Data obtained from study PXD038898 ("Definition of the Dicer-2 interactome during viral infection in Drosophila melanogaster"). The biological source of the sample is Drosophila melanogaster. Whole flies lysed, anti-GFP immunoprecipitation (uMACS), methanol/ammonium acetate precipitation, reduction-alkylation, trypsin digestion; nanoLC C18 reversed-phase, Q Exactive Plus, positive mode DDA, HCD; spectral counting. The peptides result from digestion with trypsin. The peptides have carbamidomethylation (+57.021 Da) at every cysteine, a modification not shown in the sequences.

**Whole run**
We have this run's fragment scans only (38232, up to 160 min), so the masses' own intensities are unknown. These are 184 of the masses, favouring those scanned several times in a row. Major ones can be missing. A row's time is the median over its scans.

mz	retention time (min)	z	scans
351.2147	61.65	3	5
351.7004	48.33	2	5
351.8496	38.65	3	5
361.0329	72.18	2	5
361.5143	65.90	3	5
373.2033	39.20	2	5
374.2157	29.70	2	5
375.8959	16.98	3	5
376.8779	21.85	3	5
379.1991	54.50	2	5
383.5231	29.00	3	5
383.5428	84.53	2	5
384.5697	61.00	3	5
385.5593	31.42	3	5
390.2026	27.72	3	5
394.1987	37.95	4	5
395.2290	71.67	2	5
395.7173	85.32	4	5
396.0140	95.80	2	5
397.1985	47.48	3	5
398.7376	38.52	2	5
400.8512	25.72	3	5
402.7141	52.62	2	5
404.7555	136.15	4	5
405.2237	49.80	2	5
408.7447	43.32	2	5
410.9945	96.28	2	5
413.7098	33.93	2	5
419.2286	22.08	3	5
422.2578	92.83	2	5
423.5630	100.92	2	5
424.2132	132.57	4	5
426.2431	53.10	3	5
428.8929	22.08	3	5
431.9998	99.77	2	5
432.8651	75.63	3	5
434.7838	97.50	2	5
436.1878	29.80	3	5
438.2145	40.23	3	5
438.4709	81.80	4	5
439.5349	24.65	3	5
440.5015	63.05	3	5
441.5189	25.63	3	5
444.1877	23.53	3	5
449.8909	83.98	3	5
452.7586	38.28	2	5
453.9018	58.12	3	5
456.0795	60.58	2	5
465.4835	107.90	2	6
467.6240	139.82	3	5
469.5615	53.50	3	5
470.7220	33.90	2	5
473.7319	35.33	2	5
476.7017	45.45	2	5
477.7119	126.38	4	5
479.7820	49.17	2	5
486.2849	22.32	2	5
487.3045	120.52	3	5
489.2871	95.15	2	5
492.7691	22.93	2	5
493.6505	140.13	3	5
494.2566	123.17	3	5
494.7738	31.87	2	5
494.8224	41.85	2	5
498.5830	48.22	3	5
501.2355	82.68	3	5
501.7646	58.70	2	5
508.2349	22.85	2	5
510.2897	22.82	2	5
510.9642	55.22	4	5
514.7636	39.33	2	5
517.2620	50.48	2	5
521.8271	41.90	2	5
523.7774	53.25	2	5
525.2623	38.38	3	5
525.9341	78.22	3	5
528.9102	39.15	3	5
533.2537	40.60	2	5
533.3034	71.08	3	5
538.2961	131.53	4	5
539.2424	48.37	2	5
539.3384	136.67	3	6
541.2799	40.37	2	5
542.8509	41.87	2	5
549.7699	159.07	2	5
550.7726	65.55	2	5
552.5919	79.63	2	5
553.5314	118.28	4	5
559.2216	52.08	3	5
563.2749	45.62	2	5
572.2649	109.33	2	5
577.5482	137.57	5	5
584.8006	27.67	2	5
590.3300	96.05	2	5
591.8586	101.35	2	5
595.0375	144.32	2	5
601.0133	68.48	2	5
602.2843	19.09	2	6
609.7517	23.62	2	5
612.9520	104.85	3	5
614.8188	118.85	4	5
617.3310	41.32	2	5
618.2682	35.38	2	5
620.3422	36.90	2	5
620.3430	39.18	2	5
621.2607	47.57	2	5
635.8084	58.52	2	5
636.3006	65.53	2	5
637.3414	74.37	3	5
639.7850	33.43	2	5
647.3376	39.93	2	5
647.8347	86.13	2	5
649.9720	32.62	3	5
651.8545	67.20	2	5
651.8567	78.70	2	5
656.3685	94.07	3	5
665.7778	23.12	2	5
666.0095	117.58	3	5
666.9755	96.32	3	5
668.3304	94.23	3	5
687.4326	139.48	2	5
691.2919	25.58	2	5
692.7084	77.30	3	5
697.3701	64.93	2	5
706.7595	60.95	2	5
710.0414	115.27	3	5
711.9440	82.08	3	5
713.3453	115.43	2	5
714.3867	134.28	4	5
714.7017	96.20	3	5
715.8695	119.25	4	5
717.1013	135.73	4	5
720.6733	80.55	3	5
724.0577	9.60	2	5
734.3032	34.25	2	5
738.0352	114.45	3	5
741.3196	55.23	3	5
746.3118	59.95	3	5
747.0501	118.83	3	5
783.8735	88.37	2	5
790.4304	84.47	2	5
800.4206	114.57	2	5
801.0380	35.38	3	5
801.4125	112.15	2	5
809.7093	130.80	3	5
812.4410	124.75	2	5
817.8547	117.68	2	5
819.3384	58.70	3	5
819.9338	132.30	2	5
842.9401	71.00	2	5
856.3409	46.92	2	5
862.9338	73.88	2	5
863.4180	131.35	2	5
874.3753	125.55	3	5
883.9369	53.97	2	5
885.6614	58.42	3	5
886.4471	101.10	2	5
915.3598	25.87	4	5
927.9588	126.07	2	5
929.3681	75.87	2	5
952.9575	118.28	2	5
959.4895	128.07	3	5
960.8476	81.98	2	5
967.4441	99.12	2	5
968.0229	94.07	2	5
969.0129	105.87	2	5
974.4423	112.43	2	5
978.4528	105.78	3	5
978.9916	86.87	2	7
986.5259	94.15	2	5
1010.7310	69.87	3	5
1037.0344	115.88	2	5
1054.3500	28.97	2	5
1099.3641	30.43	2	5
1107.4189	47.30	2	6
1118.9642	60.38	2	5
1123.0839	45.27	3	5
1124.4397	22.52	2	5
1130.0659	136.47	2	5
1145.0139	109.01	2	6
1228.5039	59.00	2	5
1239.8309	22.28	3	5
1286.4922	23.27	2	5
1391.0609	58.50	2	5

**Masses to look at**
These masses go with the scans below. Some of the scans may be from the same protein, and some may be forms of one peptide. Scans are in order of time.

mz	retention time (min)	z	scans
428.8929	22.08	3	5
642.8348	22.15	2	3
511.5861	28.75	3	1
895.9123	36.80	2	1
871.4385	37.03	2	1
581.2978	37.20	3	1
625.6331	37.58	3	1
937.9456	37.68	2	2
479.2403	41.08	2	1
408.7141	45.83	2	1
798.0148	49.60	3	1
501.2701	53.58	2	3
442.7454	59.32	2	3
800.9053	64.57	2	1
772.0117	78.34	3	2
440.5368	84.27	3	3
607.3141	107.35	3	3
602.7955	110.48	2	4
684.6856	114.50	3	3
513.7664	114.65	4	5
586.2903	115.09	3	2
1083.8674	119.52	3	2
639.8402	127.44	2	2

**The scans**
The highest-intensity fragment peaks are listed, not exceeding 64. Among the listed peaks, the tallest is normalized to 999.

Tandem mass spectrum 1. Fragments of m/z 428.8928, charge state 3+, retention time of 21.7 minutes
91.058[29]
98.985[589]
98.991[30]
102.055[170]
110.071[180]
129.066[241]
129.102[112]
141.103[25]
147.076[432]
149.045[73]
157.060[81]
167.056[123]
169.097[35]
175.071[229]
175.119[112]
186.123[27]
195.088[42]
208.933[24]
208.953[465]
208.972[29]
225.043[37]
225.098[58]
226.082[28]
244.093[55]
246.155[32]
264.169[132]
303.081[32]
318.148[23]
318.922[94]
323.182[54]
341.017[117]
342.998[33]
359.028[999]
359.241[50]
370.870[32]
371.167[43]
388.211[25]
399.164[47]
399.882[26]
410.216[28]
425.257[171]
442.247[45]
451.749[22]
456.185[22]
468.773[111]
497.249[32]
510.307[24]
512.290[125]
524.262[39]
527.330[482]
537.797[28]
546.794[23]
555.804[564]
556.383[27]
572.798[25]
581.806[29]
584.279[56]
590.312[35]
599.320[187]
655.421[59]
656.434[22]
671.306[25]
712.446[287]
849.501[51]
Top hit: SSSSSHGKPALAR
How sure: almost certain, 99%
Fragment matches:
mz,ion
110.071,immonium H
141.103,internal-PA-CO
147.076,a2+
157.060,b2-H2O+
169.097,internal-PA
175.071,b2+
175.119,y1+
186.123,internal-GK
195.088,internal-HG
225.098,internal-SH
244.093,b3-H2O+
246.155,y2+
264.169,y5++
323.182,internal-HGK
359.241,y3+
370.870,y11+++
399.164,internal-SSSH
399.882,y12+++
410.216,internal-SHGK
425.257,y8++
468.773,y9++
510.307,y5-NH3+
512.290,y10++
527.330,y5+
546.794,y11-H2O++
555.804,y11++
590.312,y12-H2O++
599.320,y12++
655.421,y6+
712.446,y7+
849.501,y8+

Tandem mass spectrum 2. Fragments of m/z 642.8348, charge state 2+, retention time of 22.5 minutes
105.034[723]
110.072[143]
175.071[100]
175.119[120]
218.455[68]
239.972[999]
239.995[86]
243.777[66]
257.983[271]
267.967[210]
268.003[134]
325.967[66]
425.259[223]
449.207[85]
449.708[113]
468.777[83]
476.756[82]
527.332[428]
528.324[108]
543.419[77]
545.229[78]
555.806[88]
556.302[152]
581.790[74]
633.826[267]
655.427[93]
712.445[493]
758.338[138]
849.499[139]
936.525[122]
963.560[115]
Same neutral mass as scan 1, in a different charge state. Recurring here: scan 1's y1+, y5+, y6+, y7+, y8+, y8++, y9++ and y11++.
Top hit: SSSSSHGKPALAR
How sure: almost certain, 99%
Fragment matches:
mz,ion
110.072,immonium H
175.071,b2+
175.119,y1+
425.259,y8++
468.777,y9++
527.332,y5+
555.806,y11++
633.826,parent-H2O++
655.427,y6+
712.445,y7+
758.338,b8+
849.499,y8+
936.525,y9+

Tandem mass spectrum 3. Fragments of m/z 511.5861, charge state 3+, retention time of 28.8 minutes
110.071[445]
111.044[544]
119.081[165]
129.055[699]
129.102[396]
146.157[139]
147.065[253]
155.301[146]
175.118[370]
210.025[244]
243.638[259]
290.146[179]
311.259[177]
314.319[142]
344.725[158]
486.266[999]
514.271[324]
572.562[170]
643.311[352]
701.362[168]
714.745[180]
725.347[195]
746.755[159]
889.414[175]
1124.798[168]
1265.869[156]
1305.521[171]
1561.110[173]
Top hit: GRTQAESTNTPVDR at M+1
How sure: highly likely, 90%
Fragment matches:
mz,ion
175.118,y1+
243.638,y4++
290.146,y2+
486.266,y4+
514.271,b5+
643.311,b6+
701.362,y6+

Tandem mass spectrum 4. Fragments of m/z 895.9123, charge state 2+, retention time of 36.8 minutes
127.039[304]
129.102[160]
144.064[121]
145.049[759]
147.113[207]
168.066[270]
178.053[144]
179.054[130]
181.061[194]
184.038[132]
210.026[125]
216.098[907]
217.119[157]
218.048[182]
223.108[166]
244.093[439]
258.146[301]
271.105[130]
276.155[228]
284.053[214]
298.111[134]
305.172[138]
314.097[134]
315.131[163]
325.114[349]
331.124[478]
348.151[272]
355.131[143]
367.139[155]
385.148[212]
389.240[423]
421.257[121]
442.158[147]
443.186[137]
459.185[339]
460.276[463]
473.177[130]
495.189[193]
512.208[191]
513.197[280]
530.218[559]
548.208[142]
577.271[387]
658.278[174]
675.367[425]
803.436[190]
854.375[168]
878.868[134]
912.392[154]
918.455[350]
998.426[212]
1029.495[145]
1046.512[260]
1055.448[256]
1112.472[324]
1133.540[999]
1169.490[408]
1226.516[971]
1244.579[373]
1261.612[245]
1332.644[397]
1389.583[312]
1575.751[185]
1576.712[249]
Top hit: SQDQAQSQDQSQALEK
How sure: almost certain, 99%
Fragment matches:
mz,ion
129.102,y1-H2O+
147.113,y1+
216.098,b2+
244.093,internal-QD
258.146,y2-H2O+
276.155,y2+
314.097,b3-NH3+
315.131,internal-DQA
331.124,b3+
389.240,y3+
442.158,b4-NH3+
443.186,internal-QDQA
459.185,b4+
460.276,y4+
512.208,b5-H2O+
513.197,b5-NH3+
530.218,b5+
658.278,b6+
675.367,y6+
803.436,y7+
918.455,y8+
1029.495,y9-NH3+
1046.512,y9+
1133.540,y10+
1244.579,y11-NH3+
1261.612,y11+
1332.644,y12+

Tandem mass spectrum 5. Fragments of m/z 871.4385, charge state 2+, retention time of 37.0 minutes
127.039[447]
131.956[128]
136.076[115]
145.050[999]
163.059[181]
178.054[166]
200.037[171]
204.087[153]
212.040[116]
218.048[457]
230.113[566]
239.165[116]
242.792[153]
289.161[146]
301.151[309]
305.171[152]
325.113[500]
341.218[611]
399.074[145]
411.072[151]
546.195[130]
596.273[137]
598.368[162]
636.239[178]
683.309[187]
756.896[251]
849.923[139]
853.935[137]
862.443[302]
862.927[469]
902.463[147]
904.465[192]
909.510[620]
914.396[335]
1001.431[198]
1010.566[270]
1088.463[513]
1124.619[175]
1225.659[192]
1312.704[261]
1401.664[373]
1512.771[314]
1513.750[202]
Top hit: TQAESTNTPVDRTPPK
How sure: almost certain, 99%
Fragment matches:
mz,ion
230.113,b2+
301.151,b3+
341.218,y3+
598.368,y5+
756.896,y14++
862.443,parent-H2O++
862.927,parent-NH3++
909.510,y8+
1010.566,y9+
1124.619,y10+
1225.659,y11+
1312.704,y12+
1401.664,b13+
1512.771,y14+
Apparently also in the isolation window: GSSSGGGYSSGSSSYGSGGR [z=2] - y3+ 289.161, y7+ 683.309, y10+ 914.396, y11+ 1001.431, y12+ 1088.463

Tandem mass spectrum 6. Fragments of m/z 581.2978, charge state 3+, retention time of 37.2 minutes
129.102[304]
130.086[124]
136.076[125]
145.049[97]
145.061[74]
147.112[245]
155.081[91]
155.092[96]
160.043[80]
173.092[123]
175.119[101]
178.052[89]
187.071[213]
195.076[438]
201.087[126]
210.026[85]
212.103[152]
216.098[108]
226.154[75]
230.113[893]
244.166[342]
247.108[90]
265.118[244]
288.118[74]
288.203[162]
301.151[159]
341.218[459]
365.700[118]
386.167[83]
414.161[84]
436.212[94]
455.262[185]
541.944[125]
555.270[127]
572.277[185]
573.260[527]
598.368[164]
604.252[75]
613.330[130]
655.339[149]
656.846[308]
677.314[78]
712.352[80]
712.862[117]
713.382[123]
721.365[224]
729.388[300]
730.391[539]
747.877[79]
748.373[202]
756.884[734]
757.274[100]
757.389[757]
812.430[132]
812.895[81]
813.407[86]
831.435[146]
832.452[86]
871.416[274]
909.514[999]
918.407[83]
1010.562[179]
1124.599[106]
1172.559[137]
Same neutral mass as scan 5, in a different charge state and at about the same time. Recurring here: that scan's b2+, b3+, y3+, y5+, y8+, y9+, y10+ and y14++.
Top hit: TQAESTNTPVDRTPPK
How sure: almost certain, 99%
Fragment matches:
mz,ion
129.102,y1-H2O+
130.086,y1-NH3+
147.112,y1+
173.092,internal-AE-CO
201.087,internal-AE
212.103,b2-H2O+
216.098,internal-TN
226.154,y2-H2O+
230.113,b2+
244.166,y2+
288.118,internal-AES
301.151,b3+
341.218,y3+
455.262,y8++
598.368,y5+
613.330,y11++
656.846,y12++
721.365,y13++
747.877,y14-H2O++
748.373,y14-NH3++
756.884,y14++
757.389,y14++ isotope
909.514,y8+
1010.562,y9+
1124.599,y10+

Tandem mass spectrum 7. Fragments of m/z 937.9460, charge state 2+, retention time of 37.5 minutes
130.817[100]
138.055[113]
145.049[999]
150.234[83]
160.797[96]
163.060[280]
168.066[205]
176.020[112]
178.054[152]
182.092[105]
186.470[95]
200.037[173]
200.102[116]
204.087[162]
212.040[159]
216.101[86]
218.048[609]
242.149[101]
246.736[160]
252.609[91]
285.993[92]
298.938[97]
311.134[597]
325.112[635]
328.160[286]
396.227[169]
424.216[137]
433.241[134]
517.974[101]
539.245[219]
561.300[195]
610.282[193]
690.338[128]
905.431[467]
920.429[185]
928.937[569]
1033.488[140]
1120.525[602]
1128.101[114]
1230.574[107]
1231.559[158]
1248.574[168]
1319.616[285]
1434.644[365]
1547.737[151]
Top hit: QAQLDAQSQSQEQANTK
How sure: almost certain, 99%
Fragment matches:
mz,ion
182.092,b2-H2O+
200.102,b2+
242.149,internal-QL
311.134,b3-NH3+
328.160,b3+
424.216,b4-NH3+
433.241,y4+
539.245,b5-NH3+
561.300,y5+
610.282,b6-NH3+
690.338,y6+
905.431,y8+
928.937,parent-H2O++
1033.488,y9+
1120.525,y10+
1230.574,y11-H2O+
1231.559,y11-NH3+
1248.574,y11+
1319.616,y12+
1434.644,y13+
1547.737,y14+

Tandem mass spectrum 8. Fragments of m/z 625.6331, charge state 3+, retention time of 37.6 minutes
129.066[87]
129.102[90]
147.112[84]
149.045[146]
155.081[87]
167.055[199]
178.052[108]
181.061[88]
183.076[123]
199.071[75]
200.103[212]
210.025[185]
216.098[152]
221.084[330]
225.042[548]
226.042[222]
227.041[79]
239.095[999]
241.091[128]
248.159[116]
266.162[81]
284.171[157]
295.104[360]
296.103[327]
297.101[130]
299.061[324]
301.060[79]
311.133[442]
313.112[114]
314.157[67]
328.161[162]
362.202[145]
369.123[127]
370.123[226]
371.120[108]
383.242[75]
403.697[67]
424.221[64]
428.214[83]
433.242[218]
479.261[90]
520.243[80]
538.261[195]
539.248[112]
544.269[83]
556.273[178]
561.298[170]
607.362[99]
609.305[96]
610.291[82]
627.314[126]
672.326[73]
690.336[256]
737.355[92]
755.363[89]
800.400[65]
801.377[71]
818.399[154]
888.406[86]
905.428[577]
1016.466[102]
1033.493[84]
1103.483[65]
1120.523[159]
Same neutral mass as scan 7, in a different charge state and at about the same time. Shared peaks include that scan's b2+, b3+, y4+, y5+, y6+, y8+, y9+ and y10+.
Top hit: QAQLDAQSQSQEQANTK
How sure: almost certain, 99%
Fragment matches:
mz,ion
129.102,y1-H2O+
147.112,y1+
183.076,b2-NH3+
200.103,b2+
216.098,internal-QS
248.159,y2+
311.133,b3-NH3+
328.161,b3+
362.202,y3+
424.221,b4-NH3+
428.214,internal-AQLD
433.242,y4+
538.261,b5-H2O+
539.248,b5-NH3+
544.269,y5-NH3+
556.273,b5+
561.298,y5+
609.305,b6-H2O+
610.291,b6-NH3+
627.314,b6+
672.326,y6-H2O+
690.336,y6+
737.355,b7-H2O+
755.363,b7+
800.400,y7-H2O+
801.377,y7-NH3+
818.399,y7+
888.406,y8-NH3+
905.428,y8+
1016.466,y9-NH3+
1033.493,y9+
1103.483,y10-NH3+
1120.523,y10+

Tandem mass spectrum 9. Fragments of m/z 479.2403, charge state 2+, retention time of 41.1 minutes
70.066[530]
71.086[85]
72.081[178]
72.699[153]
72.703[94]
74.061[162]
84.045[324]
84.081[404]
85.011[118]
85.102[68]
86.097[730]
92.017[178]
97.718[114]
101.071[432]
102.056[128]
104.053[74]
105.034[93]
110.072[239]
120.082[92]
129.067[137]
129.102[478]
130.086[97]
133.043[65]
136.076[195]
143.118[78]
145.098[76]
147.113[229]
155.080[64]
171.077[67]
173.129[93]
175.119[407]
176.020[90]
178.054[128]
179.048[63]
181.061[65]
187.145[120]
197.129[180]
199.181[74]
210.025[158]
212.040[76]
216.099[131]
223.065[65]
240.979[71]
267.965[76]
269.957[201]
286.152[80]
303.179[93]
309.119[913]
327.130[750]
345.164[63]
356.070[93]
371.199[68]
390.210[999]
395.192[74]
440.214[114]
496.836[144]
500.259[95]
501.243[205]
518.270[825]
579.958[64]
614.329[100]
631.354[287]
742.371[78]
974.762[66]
Top hit: (pyro)-QSQLQSQR
How sure: almost certain, 99%
Fragment matches:
mz,ion
84.045,a1+
86.097,immonium L/I
101.071,immonium Q
171.077,a2+
175.119,y1+
181.061,b2-H2O+
216.099,internal-SQ
286.152,y2-NH3+
303.179,y2+
309.119,b3-H2O+
327.130,b3+
390.210,y3+
440.214,b4+
500.259,y4-H2O+
501.243,y4-NH3+
518.270,y4+
614.329,y5-NH3+
631.354,y5+

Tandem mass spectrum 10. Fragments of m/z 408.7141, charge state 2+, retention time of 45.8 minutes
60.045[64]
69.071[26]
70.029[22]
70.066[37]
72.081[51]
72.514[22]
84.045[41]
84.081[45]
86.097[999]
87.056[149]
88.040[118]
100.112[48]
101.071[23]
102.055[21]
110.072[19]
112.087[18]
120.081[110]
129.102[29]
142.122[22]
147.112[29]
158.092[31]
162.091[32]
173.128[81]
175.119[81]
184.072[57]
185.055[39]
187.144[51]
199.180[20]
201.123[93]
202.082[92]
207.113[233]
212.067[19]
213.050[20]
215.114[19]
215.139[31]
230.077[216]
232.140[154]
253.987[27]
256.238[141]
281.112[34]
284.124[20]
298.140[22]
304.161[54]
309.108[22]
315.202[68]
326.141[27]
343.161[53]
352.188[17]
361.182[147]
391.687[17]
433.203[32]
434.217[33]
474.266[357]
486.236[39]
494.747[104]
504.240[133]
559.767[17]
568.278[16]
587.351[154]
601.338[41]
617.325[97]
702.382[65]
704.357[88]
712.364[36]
Top hit: NDILEGR
How sure: almost certain, 99%
Fragment matches:
mz,ion
84.045,immonium E-H2O
86.097,immonium L/I
87.056,a1+
88.040,immonium D
102.055,immonium E
112.087,immonium R-NH3
158.092,y1-NH3+
175.119,y1+
202.082,a2+
212.067,b2-H2O+
213.050,b2-NH3+
215.114,y2-NH3+
230.077,b2+
232.140,y2+
343.161,b3+
361.182,y3+
474.266,y4+
587.351,y5+
702.382,y6+

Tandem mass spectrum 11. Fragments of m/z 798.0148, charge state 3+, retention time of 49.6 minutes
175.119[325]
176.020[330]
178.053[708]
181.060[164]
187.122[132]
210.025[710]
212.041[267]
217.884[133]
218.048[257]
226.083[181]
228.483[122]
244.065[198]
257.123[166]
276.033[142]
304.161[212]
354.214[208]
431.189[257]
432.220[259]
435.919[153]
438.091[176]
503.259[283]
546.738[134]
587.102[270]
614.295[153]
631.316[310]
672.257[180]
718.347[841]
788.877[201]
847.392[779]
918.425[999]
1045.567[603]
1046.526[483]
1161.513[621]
Top hit: SSQQSGDVAENQDQAESQAQER
How sure: highly likely, 90%
Fragment matches:
mz,ion
175.119,y1+
257.123,internal-QQ
304.161,y2+
431.189,b4+
432.220,y3+
503.259,y4+
614.295,y5-NH3+
631.316,y5+
672.257,b7-H2O+
718.347,y6+
847.392,y7+
918.425,y8+
1161.513,y10+

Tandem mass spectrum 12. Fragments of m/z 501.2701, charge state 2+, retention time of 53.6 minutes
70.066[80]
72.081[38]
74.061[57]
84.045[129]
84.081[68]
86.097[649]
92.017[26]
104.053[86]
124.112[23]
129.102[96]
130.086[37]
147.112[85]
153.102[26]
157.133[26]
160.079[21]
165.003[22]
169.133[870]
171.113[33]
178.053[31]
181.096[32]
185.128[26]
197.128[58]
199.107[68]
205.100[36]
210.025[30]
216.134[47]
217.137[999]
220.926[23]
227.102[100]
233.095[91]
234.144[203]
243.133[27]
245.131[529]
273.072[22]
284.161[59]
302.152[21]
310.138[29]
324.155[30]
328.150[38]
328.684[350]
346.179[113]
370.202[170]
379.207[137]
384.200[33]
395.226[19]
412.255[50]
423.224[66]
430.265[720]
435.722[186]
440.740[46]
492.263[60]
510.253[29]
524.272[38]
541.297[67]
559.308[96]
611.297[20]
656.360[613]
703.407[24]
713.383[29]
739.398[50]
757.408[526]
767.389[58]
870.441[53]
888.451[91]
Top hit: LMTPEPVSK
How sure: almost certain, 99%
Fragment matches:
mz,ion
70.066,immonium P
72.081,immonium V
74.061,immonium T
84.045,immonium E-H2O
84.081,immonium K-NH3
86.097,immonium L/I
104.053,immonium M
129.102,y1-H2O+
130.086,y1-NH3+
147.112,y1+
169.133,internal-PV-CO
171.113,internal-TP-CO
181.096,internal-TP-H2O
197.128,internal-PV
199.107,internal-TP
205.100,internal-MT-CO
216.134,y2-H2O+
217.137,a2+
227.102,internal-PE
233.095,internal-MT
234.144,y2+
245.131,b2+
284.161,internal-PVS
310.138,internal-TPE-H2O
324.155,internal-PEP
328.150,internal-TPE
328.684,y6++
346.179,b3+
370.202,y7-H2O++
379.207,y7++
412.255,y4-H2O+
423.224,internal-PEPV
430.265,y4+
435.722,y8-H2O++
492.263,parent-H2O++
510.253,internal-PEPVS
541.297,y5-H2O+
559.308,y5+
656.360,y6+
739.398,y7-H2O+
757.408,y7+
870.441,y8-H2O+
888.451,y8+

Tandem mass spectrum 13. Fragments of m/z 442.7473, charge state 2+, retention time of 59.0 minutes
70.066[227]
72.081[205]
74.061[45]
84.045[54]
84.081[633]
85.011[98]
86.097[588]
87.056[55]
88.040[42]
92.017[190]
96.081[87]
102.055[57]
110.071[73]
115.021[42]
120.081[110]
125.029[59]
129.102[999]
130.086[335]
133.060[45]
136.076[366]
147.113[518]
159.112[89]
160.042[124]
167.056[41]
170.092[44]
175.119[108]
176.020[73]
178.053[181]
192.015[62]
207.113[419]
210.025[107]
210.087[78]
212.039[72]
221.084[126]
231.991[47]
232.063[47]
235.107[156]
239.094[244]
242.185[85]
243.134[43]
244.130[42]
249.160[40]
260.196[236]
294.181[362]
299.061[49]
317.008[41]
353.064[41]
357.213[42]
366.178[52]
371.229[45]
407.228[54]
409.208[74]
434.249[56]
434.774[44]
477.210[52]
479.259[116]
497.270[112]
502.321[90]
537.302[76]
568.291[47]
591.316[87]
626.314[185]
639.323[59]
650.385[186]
Top hit: AYLKDFK
How sure: almost certain, 99%
Fragment matches:
mz,ion
84.081,immonium K-NH3
86.097,immonium L/I
88.040,immonium D
120.081,immonium F
129.102,y1-H2O+
130.086,y1-NH3+
136.076,immonium Y
147.113,y1+
207.113,a2+
235.107,b2+
294.181,y2+
357.213,internal-LKD
407.228,y6++
409.208,y3+
537.302,y4+
591.316,b5+
650.385,y5+

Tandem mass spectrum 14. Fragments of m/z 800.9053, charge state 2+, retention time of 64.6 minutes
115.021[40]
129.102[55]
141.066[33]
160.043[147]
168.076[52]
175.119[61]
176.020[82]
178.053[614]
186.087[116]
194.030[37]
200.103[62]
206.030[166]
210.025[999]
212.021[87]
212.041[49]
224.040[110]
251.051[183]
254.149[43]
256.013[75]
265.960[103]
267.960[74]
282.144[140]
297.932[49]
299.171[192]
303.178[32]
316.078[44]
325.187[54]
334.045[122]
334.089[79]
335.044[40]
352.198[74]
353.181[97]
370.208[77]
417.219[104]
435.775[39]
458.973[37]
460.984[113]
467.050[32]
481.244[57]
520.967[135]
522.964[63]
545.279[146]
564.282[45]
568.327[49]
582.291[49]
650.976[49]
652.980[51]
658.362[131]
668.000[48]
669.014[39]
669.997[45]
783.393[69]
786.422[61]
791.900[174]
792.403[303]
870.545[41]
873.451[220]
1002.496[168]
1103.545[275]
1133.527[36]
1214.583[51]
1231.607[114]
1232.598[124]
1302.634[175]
Top hit: QGLAQTESQIQNQR
How sure: almost certain, 99%
Fragment matches:
mz,ion
168.076,b2-H2O+
175.119,y1+
186.087,b2+
282.144,b3-NH3+
299.171,b3+
303.178,y2+
352.198,b4-H2O+
353.181,b4-NH3+
370.208,b4+
417.219,y3+
481.244,b5-NH3+
545.279,y4+
582.291,b6-NH3+
658.362,y5+
786.422,y6+
791.900,parent-H2O++
792.403,parent-H2O++ isotope
873.451,y7+
1002.496,y8+
1103.545,y9+
1214.583,y10-NH3+
1231.607,y10+
1302.634,y11+

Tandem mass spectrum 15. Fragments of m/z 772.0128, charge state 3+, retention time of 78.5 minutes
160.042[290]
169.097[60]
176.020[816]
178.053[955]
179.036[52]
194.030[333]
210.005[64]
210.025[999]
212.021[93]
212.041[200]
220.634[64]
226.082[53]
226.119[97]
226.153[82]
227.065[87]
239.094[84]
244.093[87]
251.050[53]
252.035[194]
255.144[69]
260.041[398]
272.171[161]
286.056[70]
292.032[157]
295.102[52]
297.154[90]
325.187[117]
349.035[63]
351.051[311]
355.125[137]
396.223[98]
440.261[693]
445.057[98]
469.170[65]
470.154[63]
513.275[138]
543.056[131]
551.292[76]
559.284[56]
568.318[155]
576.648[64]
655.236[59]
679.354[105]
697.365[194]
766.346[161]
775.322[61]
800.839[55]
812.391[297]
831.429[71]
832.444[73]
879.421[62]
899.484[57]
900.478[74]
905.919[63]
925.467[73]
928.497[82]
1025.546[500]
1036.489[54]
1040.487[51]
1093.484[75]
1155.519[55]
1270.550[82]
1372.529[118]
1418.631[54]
Top hit: QDQDQGPKFDDDLDEQPAPR
How sure: almost certain, 99%
Fragment matches:
mz,ion
220.634,y4++
226.082,b2-H2O+
227.065,b2-NH3+
244.093,b2+
255.144,y2-NH3+
272.171,y2+
297.154,internal-QPA
355.125,b3-NH3+
440.261,y4+
469.170,b4-H2O+
470.154,b4-NH3+
551.292,y5-NH3+
568.318,y5+
655.236,b6-NH3+
679.354,y6-H2O+
697.365,y6+
812.391,y7+
905.919,y16-NH3++
925.467,y8+
1040.487,y9+
1093.484,y19++
1155.519,y10+
1270.550,y11+
1372.529,b12-NH3+

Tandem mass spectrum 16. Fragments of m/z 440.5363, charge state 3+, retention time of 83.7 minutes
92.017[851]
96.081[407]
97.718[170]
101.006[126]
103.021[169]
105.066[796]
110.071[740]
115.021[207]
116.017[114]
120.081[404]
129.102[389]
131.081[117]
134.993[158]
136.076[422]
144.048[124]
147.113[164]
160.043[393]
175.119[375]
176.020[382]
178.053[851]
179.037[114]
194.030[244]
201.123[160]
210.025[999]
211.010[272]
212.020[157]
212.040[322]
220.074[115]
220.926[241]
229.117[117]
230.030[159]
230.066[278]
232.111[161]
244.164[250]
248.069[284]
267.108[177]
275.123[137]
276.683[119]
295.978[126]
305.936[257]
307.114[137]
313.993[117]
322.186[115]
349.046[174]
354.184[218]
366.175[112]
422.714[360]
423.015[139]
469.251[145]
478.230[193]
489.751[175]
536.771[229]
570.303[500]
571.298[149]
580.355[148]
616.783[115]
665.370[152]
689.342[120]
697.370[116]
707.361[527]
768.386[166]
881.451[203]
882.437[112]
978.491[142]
Top hit: SCVEHHTFFR
How sure: almost certain, 99%
Fragment matches:
mz,ion
110.071,immonium H
120.081,immonium F
175.119,y1+
220.074,a2+
248.069,b2+
322.186,y2+
354.184,y5++
366.175,internal-VEH
422.714,y6++
469.251,y3+
478.230,y7-H2O++
536.771,y8++
570.303,y4+
616.783,y9++
707.361,y5+

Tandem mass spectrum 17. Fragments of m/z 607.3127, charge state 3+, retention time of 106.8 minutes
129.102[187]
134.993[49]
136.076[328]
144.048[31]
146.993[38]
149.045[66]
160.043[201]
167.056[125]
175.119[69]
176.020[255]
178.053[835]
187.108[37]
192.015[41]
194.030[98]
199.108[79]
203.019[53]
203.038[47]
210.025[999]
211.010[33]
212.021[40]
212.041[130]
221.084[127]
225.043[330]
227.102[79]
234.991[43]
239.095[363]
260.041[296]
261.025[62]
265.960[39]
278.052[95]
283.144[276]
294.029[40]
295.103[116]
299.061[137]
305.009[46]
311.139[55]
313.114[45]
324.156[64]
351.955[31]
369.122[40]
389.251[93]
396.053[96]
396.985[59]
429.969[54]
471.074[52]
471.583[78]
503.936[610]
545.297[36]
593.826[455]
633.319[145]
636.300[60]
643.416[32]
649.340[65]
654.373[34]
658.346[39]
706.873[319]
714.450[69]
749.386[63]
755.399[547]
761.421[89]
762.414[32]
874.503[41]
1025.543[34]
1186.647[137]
Top hit: FYPPEPSQLKEDITR
How sure: almost certain, 99%
Fragment matches:
mz,ion
136.076,immonium Y
175.119,y1+
283.144,a2+
311.139,b2+
324.156,internal-PPE
389.251,y3+
471.583,y12+++
503.936,y13+++
545.297,y9++
593.826,y10++
633.319,y5+
636.300,internal-PPEPSQ
649.340,y11-H2O++
658.346,y11++
706.873,y12++
755.399,y13++
761.421,y6+
874.503,y7+
1186.647,y10+

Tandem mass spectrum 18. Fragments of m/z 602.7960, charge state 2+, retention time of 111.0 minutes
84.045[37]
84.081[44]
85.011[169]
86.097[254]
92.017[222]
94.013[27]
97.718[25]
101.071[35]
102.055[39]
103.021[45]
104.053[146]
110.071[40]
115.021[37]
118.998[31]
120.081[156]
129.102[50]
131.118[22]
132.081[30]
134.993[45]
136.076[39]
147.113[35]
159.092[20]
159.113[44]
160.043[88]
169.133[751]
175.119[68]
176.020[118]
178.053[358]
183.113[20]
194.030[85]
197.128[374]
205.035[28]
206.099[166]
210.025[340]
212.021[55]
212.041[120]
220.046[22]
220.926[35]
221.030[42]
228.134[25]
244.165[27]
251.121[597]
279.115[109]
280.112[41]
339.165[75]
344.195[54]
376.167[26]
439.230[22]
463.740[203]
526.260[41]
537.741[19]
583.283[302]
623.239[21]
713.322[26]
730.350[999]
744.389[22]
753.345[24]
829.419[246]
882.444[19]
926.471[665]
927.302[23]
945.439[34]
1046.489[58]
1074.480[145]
Top hit: MFPVFGSTYR
How sure: almost certain, 99%
Fragment matches:
mz,ion
104.053,immonium M
120.081,immonium F
136.076,immonium Y
169.133,internal-PV-CO
175.119,y1+
197.128,internal-PV
251.121,a2+
279.115,b2+
344.195,internal-FPV
376.167,b3+
439.230,y3+
463.740,y8++
526.260,y4+
583.283,y5+
713.322,y6-NH3+
730.350,y6+
829.419,y7+
926.471,y8+

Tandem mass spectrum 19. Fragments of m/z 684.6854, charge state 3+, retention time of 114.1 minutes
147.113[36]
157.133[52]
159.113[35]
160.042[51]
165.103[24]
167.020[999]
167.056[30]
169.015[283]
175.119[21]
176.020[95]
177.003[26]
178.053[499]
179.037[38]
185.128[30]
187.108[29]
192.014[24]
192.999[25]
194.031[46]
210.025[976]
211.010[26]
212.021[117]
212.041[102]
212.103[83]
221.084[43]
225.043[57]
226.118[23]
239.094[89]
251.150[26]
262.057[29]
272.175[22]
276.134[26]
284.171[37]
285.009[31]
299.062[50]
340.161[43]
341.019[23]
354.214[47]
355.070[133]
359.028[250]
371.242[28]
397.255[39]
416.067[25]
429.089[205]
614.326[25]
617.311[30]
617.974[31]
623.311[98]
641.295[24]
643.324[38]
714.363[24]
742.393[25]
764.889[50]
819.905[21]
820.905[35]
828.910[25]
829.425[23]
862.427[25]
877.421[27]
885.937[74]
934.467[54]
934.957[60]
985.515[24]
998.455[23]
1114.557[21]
Top hit: IAPNQTAELEDKVMDLHK
How sure: highly likely, 90%
Fragment matches:
mz,ion
147.113,y1+
157.133,a2+
185.128,b2+
284.171,y2+
397.255,y3+
614.326,y10++
623.311,y16+++
643.324,y5+
714.363,y12++
742.393,y6+
764.889,y13++
819.905,y14-H2O++
828.910,y14++
877.421,y15-NH3++
885.937,y15++
934.467,y16++
985.515,y8+
1114.557,y9+

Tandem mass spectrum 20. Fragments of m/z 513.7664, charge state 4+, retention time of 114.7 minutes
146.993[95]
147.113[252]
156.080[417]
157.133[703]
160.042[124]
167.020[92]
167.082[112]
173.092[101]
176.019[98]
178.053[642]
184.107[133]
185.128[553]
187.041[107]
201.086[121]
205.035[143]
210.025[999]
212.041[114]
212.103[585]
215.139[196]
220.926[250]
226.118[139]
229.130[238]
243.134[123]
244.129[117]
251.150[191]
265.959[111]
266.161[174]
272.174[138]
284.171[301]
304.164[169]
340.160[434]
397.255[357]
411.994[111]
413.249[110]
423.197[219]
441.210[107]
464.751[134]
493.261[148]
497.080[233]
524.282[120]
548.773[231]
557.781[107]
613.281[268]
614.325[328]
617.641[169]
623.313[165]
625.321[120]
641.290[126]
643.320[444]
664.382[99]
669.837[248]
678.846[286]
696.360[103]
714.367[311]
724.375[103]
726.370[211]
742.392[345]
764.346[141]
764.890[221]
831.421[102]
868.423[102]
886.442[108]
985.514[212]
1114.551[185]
Same neutral mass as scan 19, in a different charge state. Recurring here: scan 19's y5+, y6+, y8+, y9+, y10++, y12++, y13++ and y16+++.
Top hit: IAPNQTAELEDKVMDLHK
How sure: almost certain, 99%
Fragment matches:
mz,ion
147.113,y1+
157.133,a2+
173.092,internal-TA
184.107,internal-PN-CO
185.128,b2+
201.086,internal-AE
212.103,internal-PN
215.139,internal-EL-CO
243.134,internal-EL
244.129,internal-DK
251.150,internal-LH
266.161,y2-H2O+
284.171,y2+
340.160,internal-PNQ
397.255,y3+
441.210,internal-PNQT
493.261,y8++
524.282,b5+
548.773,y9-H2O++
557.781,y9++
614.325,y10++
623.313,y16+++
641.290,internal-PNQTAE
643.320,y5+
669.837,y11-H2O++
678.846,y11++
696.360,b7+
714.367,y12++
724.375,y6-H2O+
742.392,y6+
764.890,y13++
985.514,y8+
1114.551,y9+

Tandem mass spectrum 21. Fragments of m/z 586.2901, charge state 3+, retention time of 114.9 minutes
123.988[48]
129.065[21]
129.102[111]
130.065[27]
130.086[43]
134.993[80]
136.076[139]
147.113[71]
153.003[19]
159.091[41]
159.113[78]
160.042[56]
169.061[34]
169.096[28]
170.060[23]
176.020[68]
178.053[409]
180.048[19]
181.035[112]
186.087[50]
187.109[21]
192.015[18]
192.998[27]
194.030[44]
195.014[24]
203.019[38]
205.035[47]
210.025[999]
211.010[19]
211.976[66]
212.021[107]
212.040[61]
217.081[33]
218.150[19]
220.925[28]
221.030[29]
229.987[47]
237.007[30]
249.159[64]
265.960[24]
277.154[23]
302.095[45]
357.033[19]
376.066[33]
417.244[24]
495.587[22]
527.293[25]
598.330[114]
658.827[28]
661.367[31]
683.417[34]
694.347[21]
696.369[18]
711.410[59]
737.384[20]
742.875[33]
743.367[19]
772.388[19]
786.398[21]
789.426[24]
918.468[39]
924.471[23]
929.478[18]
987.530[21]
Top hit: GQSPAEAELHYLENAK
How sure: highly likely, 90%
Fragment matches:
mz,ion
129.102,y1-H2O+
130.086,y1-NH3+
136.076,immonium Y
147.113,y1+
169.061,b2-NH3+
186.087,b2+
218.150,y2+
495.587,y13+++
658.827,y11++
694.347,y12++
737.384,y6+
742.875,y13++
786.398,y14++
987.530,y8+

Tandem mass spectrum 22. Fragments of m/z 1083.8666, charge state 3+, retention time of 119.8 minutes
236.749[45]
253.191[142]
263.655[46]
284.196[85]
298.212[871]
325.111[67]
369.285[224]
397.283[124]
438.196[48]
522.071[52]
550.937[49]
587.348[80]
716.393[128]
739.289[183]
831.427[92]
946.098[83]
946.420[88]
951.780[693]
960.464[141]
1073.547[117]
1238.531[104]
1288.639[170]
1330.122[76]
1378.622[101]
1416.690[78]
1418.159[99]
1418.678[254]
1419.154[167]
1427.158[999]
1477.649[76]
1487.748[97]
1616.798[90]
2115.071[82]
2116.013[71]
Top hit: IALVPPNEEGDQKQDQAQSQIEDEAEVLR
How sure: highly likely, 90%
Fragment matches:
mz,ion
284.196,internal-ALV
298.212,b3+
369.285,a4+
397.283,b4+
438.196,internal-PPNE
587.348,y5+
716.393,y6+
831.427,y7+
960.464,y8+
1073.547,y9+
1288.639,y11+
1330.122,y23++
1378.622,y24++
1416.690,y12+
1418.159,y25-H2O++
1427.158,y25++
1487.748,y13+
1616.798,b15-H2O+
2115.071,y18+

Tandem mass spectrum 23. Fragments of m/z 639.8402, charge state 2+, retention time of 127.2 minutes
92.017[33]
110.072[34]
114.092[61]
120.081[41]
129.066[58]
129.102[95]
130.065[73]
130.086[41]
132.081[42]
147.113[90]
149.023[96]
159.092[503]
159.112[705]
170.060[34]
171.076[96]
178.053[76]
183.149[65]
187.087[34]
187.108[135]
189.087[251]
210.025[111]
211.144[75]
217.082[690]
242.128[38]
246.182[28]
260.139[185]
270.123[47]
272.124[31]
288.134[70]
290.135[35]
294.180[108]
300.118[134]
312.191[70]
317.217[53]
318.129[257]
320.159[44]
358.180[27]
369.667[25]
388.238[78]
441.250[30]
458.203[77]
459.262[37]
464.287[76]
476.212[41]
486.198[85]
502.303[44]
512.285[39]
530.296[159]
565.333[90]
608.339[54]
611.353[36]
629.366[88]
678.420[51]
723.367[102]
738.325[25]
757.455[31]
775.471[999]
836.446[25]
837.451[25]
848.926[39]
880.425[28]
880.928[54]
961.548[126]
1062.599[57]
Top hit: TDTWPLTFAVK
How sure: almost certain, 99%
Fragment matches:
mz,ion
120.081,immonium F
129.102,y1-H2O+
130.086,y1-NH3+
147.113,y1+
159.092,immonium W
183.149,internal-PL-CO
189.087,a2+
211.144,internal-PL
217.082,b2+
246.182,y2+
260.139,internal-TW-CO
270.123,internal-TW-H2O
288.134,internal-TW
290.135,a3+
294.180,internal-PLT-H2O
300.118,b3-H2O+
312.191,internal-PLT
317.217,y3+
318.129,b3+
320.159,internal-TFA
388.238,y7++
459.262,internal-PLTF
464.287,y4+
486.198,b4-H2O+
530.296,internal-PLTFA
565.333,y5+
629.366,internal-PLTFAV
678.420,y6+
757.455,y7-H2O+
775.471,y7+
961.548,y8+
1062.599,y9+

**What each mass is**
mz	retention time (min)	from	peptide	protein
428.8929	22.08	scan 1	SSSSSHGKPALAR	cora
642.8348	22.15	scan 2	SSSSSHGKPALAR	cora
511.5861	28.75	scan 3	GRTQAESTNTPVDR at M+1	cora
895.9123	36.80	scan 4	SQDQAQSQDQSQALEK	GH11711p (Q9VKT1)
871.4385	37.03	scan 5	TQAESTNTPVDRTPPK	cora
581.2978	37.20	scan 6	TQAESTNTPVDRTPPK	cora
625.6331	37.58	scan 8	QAQLDAQSQSQEQANTK	GH11711p (Q9VKT1)
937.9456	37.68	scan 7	QAQLDAQSQSQEQANTK	GH11711p (Q9VKT1)
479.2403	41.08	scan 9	(pyro)-QSQLQSQR	GH11711p (Q9VKT1)
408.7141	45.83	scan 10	NDILEGR	cora
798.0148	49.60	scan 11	SSQQSGDVAENQDQAESQAQER	GH11711p (Q9VKT1)
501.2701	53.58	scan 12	LMTPEPVSK	cora
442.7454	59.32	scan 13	AYLKDFK	cora
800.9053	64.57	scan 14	QGLAQTESQIQNQR	GH11711p (Q9VKT1)
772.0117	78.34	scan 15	QDQDQGPKFDDDLDEQPAPR	GH11711p (Q9VKT1)
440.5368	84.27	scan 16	SCVEHHTFFR	cora
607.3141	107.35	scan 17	FYPPEPSQLKEDITR	cora
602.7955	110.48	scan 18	MFPVFGSTYR	cora
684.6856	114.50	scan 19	IAPNQTAELEDKVMDLHK	cora
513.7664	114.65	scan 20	IAPNQTAELEDKVMDLHK	cora
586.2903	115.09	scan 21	GQSPAEAELHYLENAK	cora
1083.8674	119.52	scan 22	IALVPPNEEGDQKQDQAQSQIEDEAEVLR	GH11711p (Q9VKT1)
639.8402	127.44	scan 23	TDTWPLTFAVK	cora

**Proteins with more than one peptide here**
- Scans 1, 2, 3, 5, 6, 10, 12, 13, 16, 17, 18, 19, 20, 21 and 23: 12 peptides of Protein 4.1 homolog (cora, Q9V8R9). These scans cover residues 23-35, 99-124, 133-139, 171-195, 199-214, 302-320, 323-332 and 335-352 of its 1698 residues.
- Scans 4, 7, 8, 9, 11, 14, 15 and 22: 7 peptides of GH11711p (CG17093, Q9VKT1). These scans cover residues 209-251, 286-307, 318-333, 512-528 and 662-689 of its 1073 residues.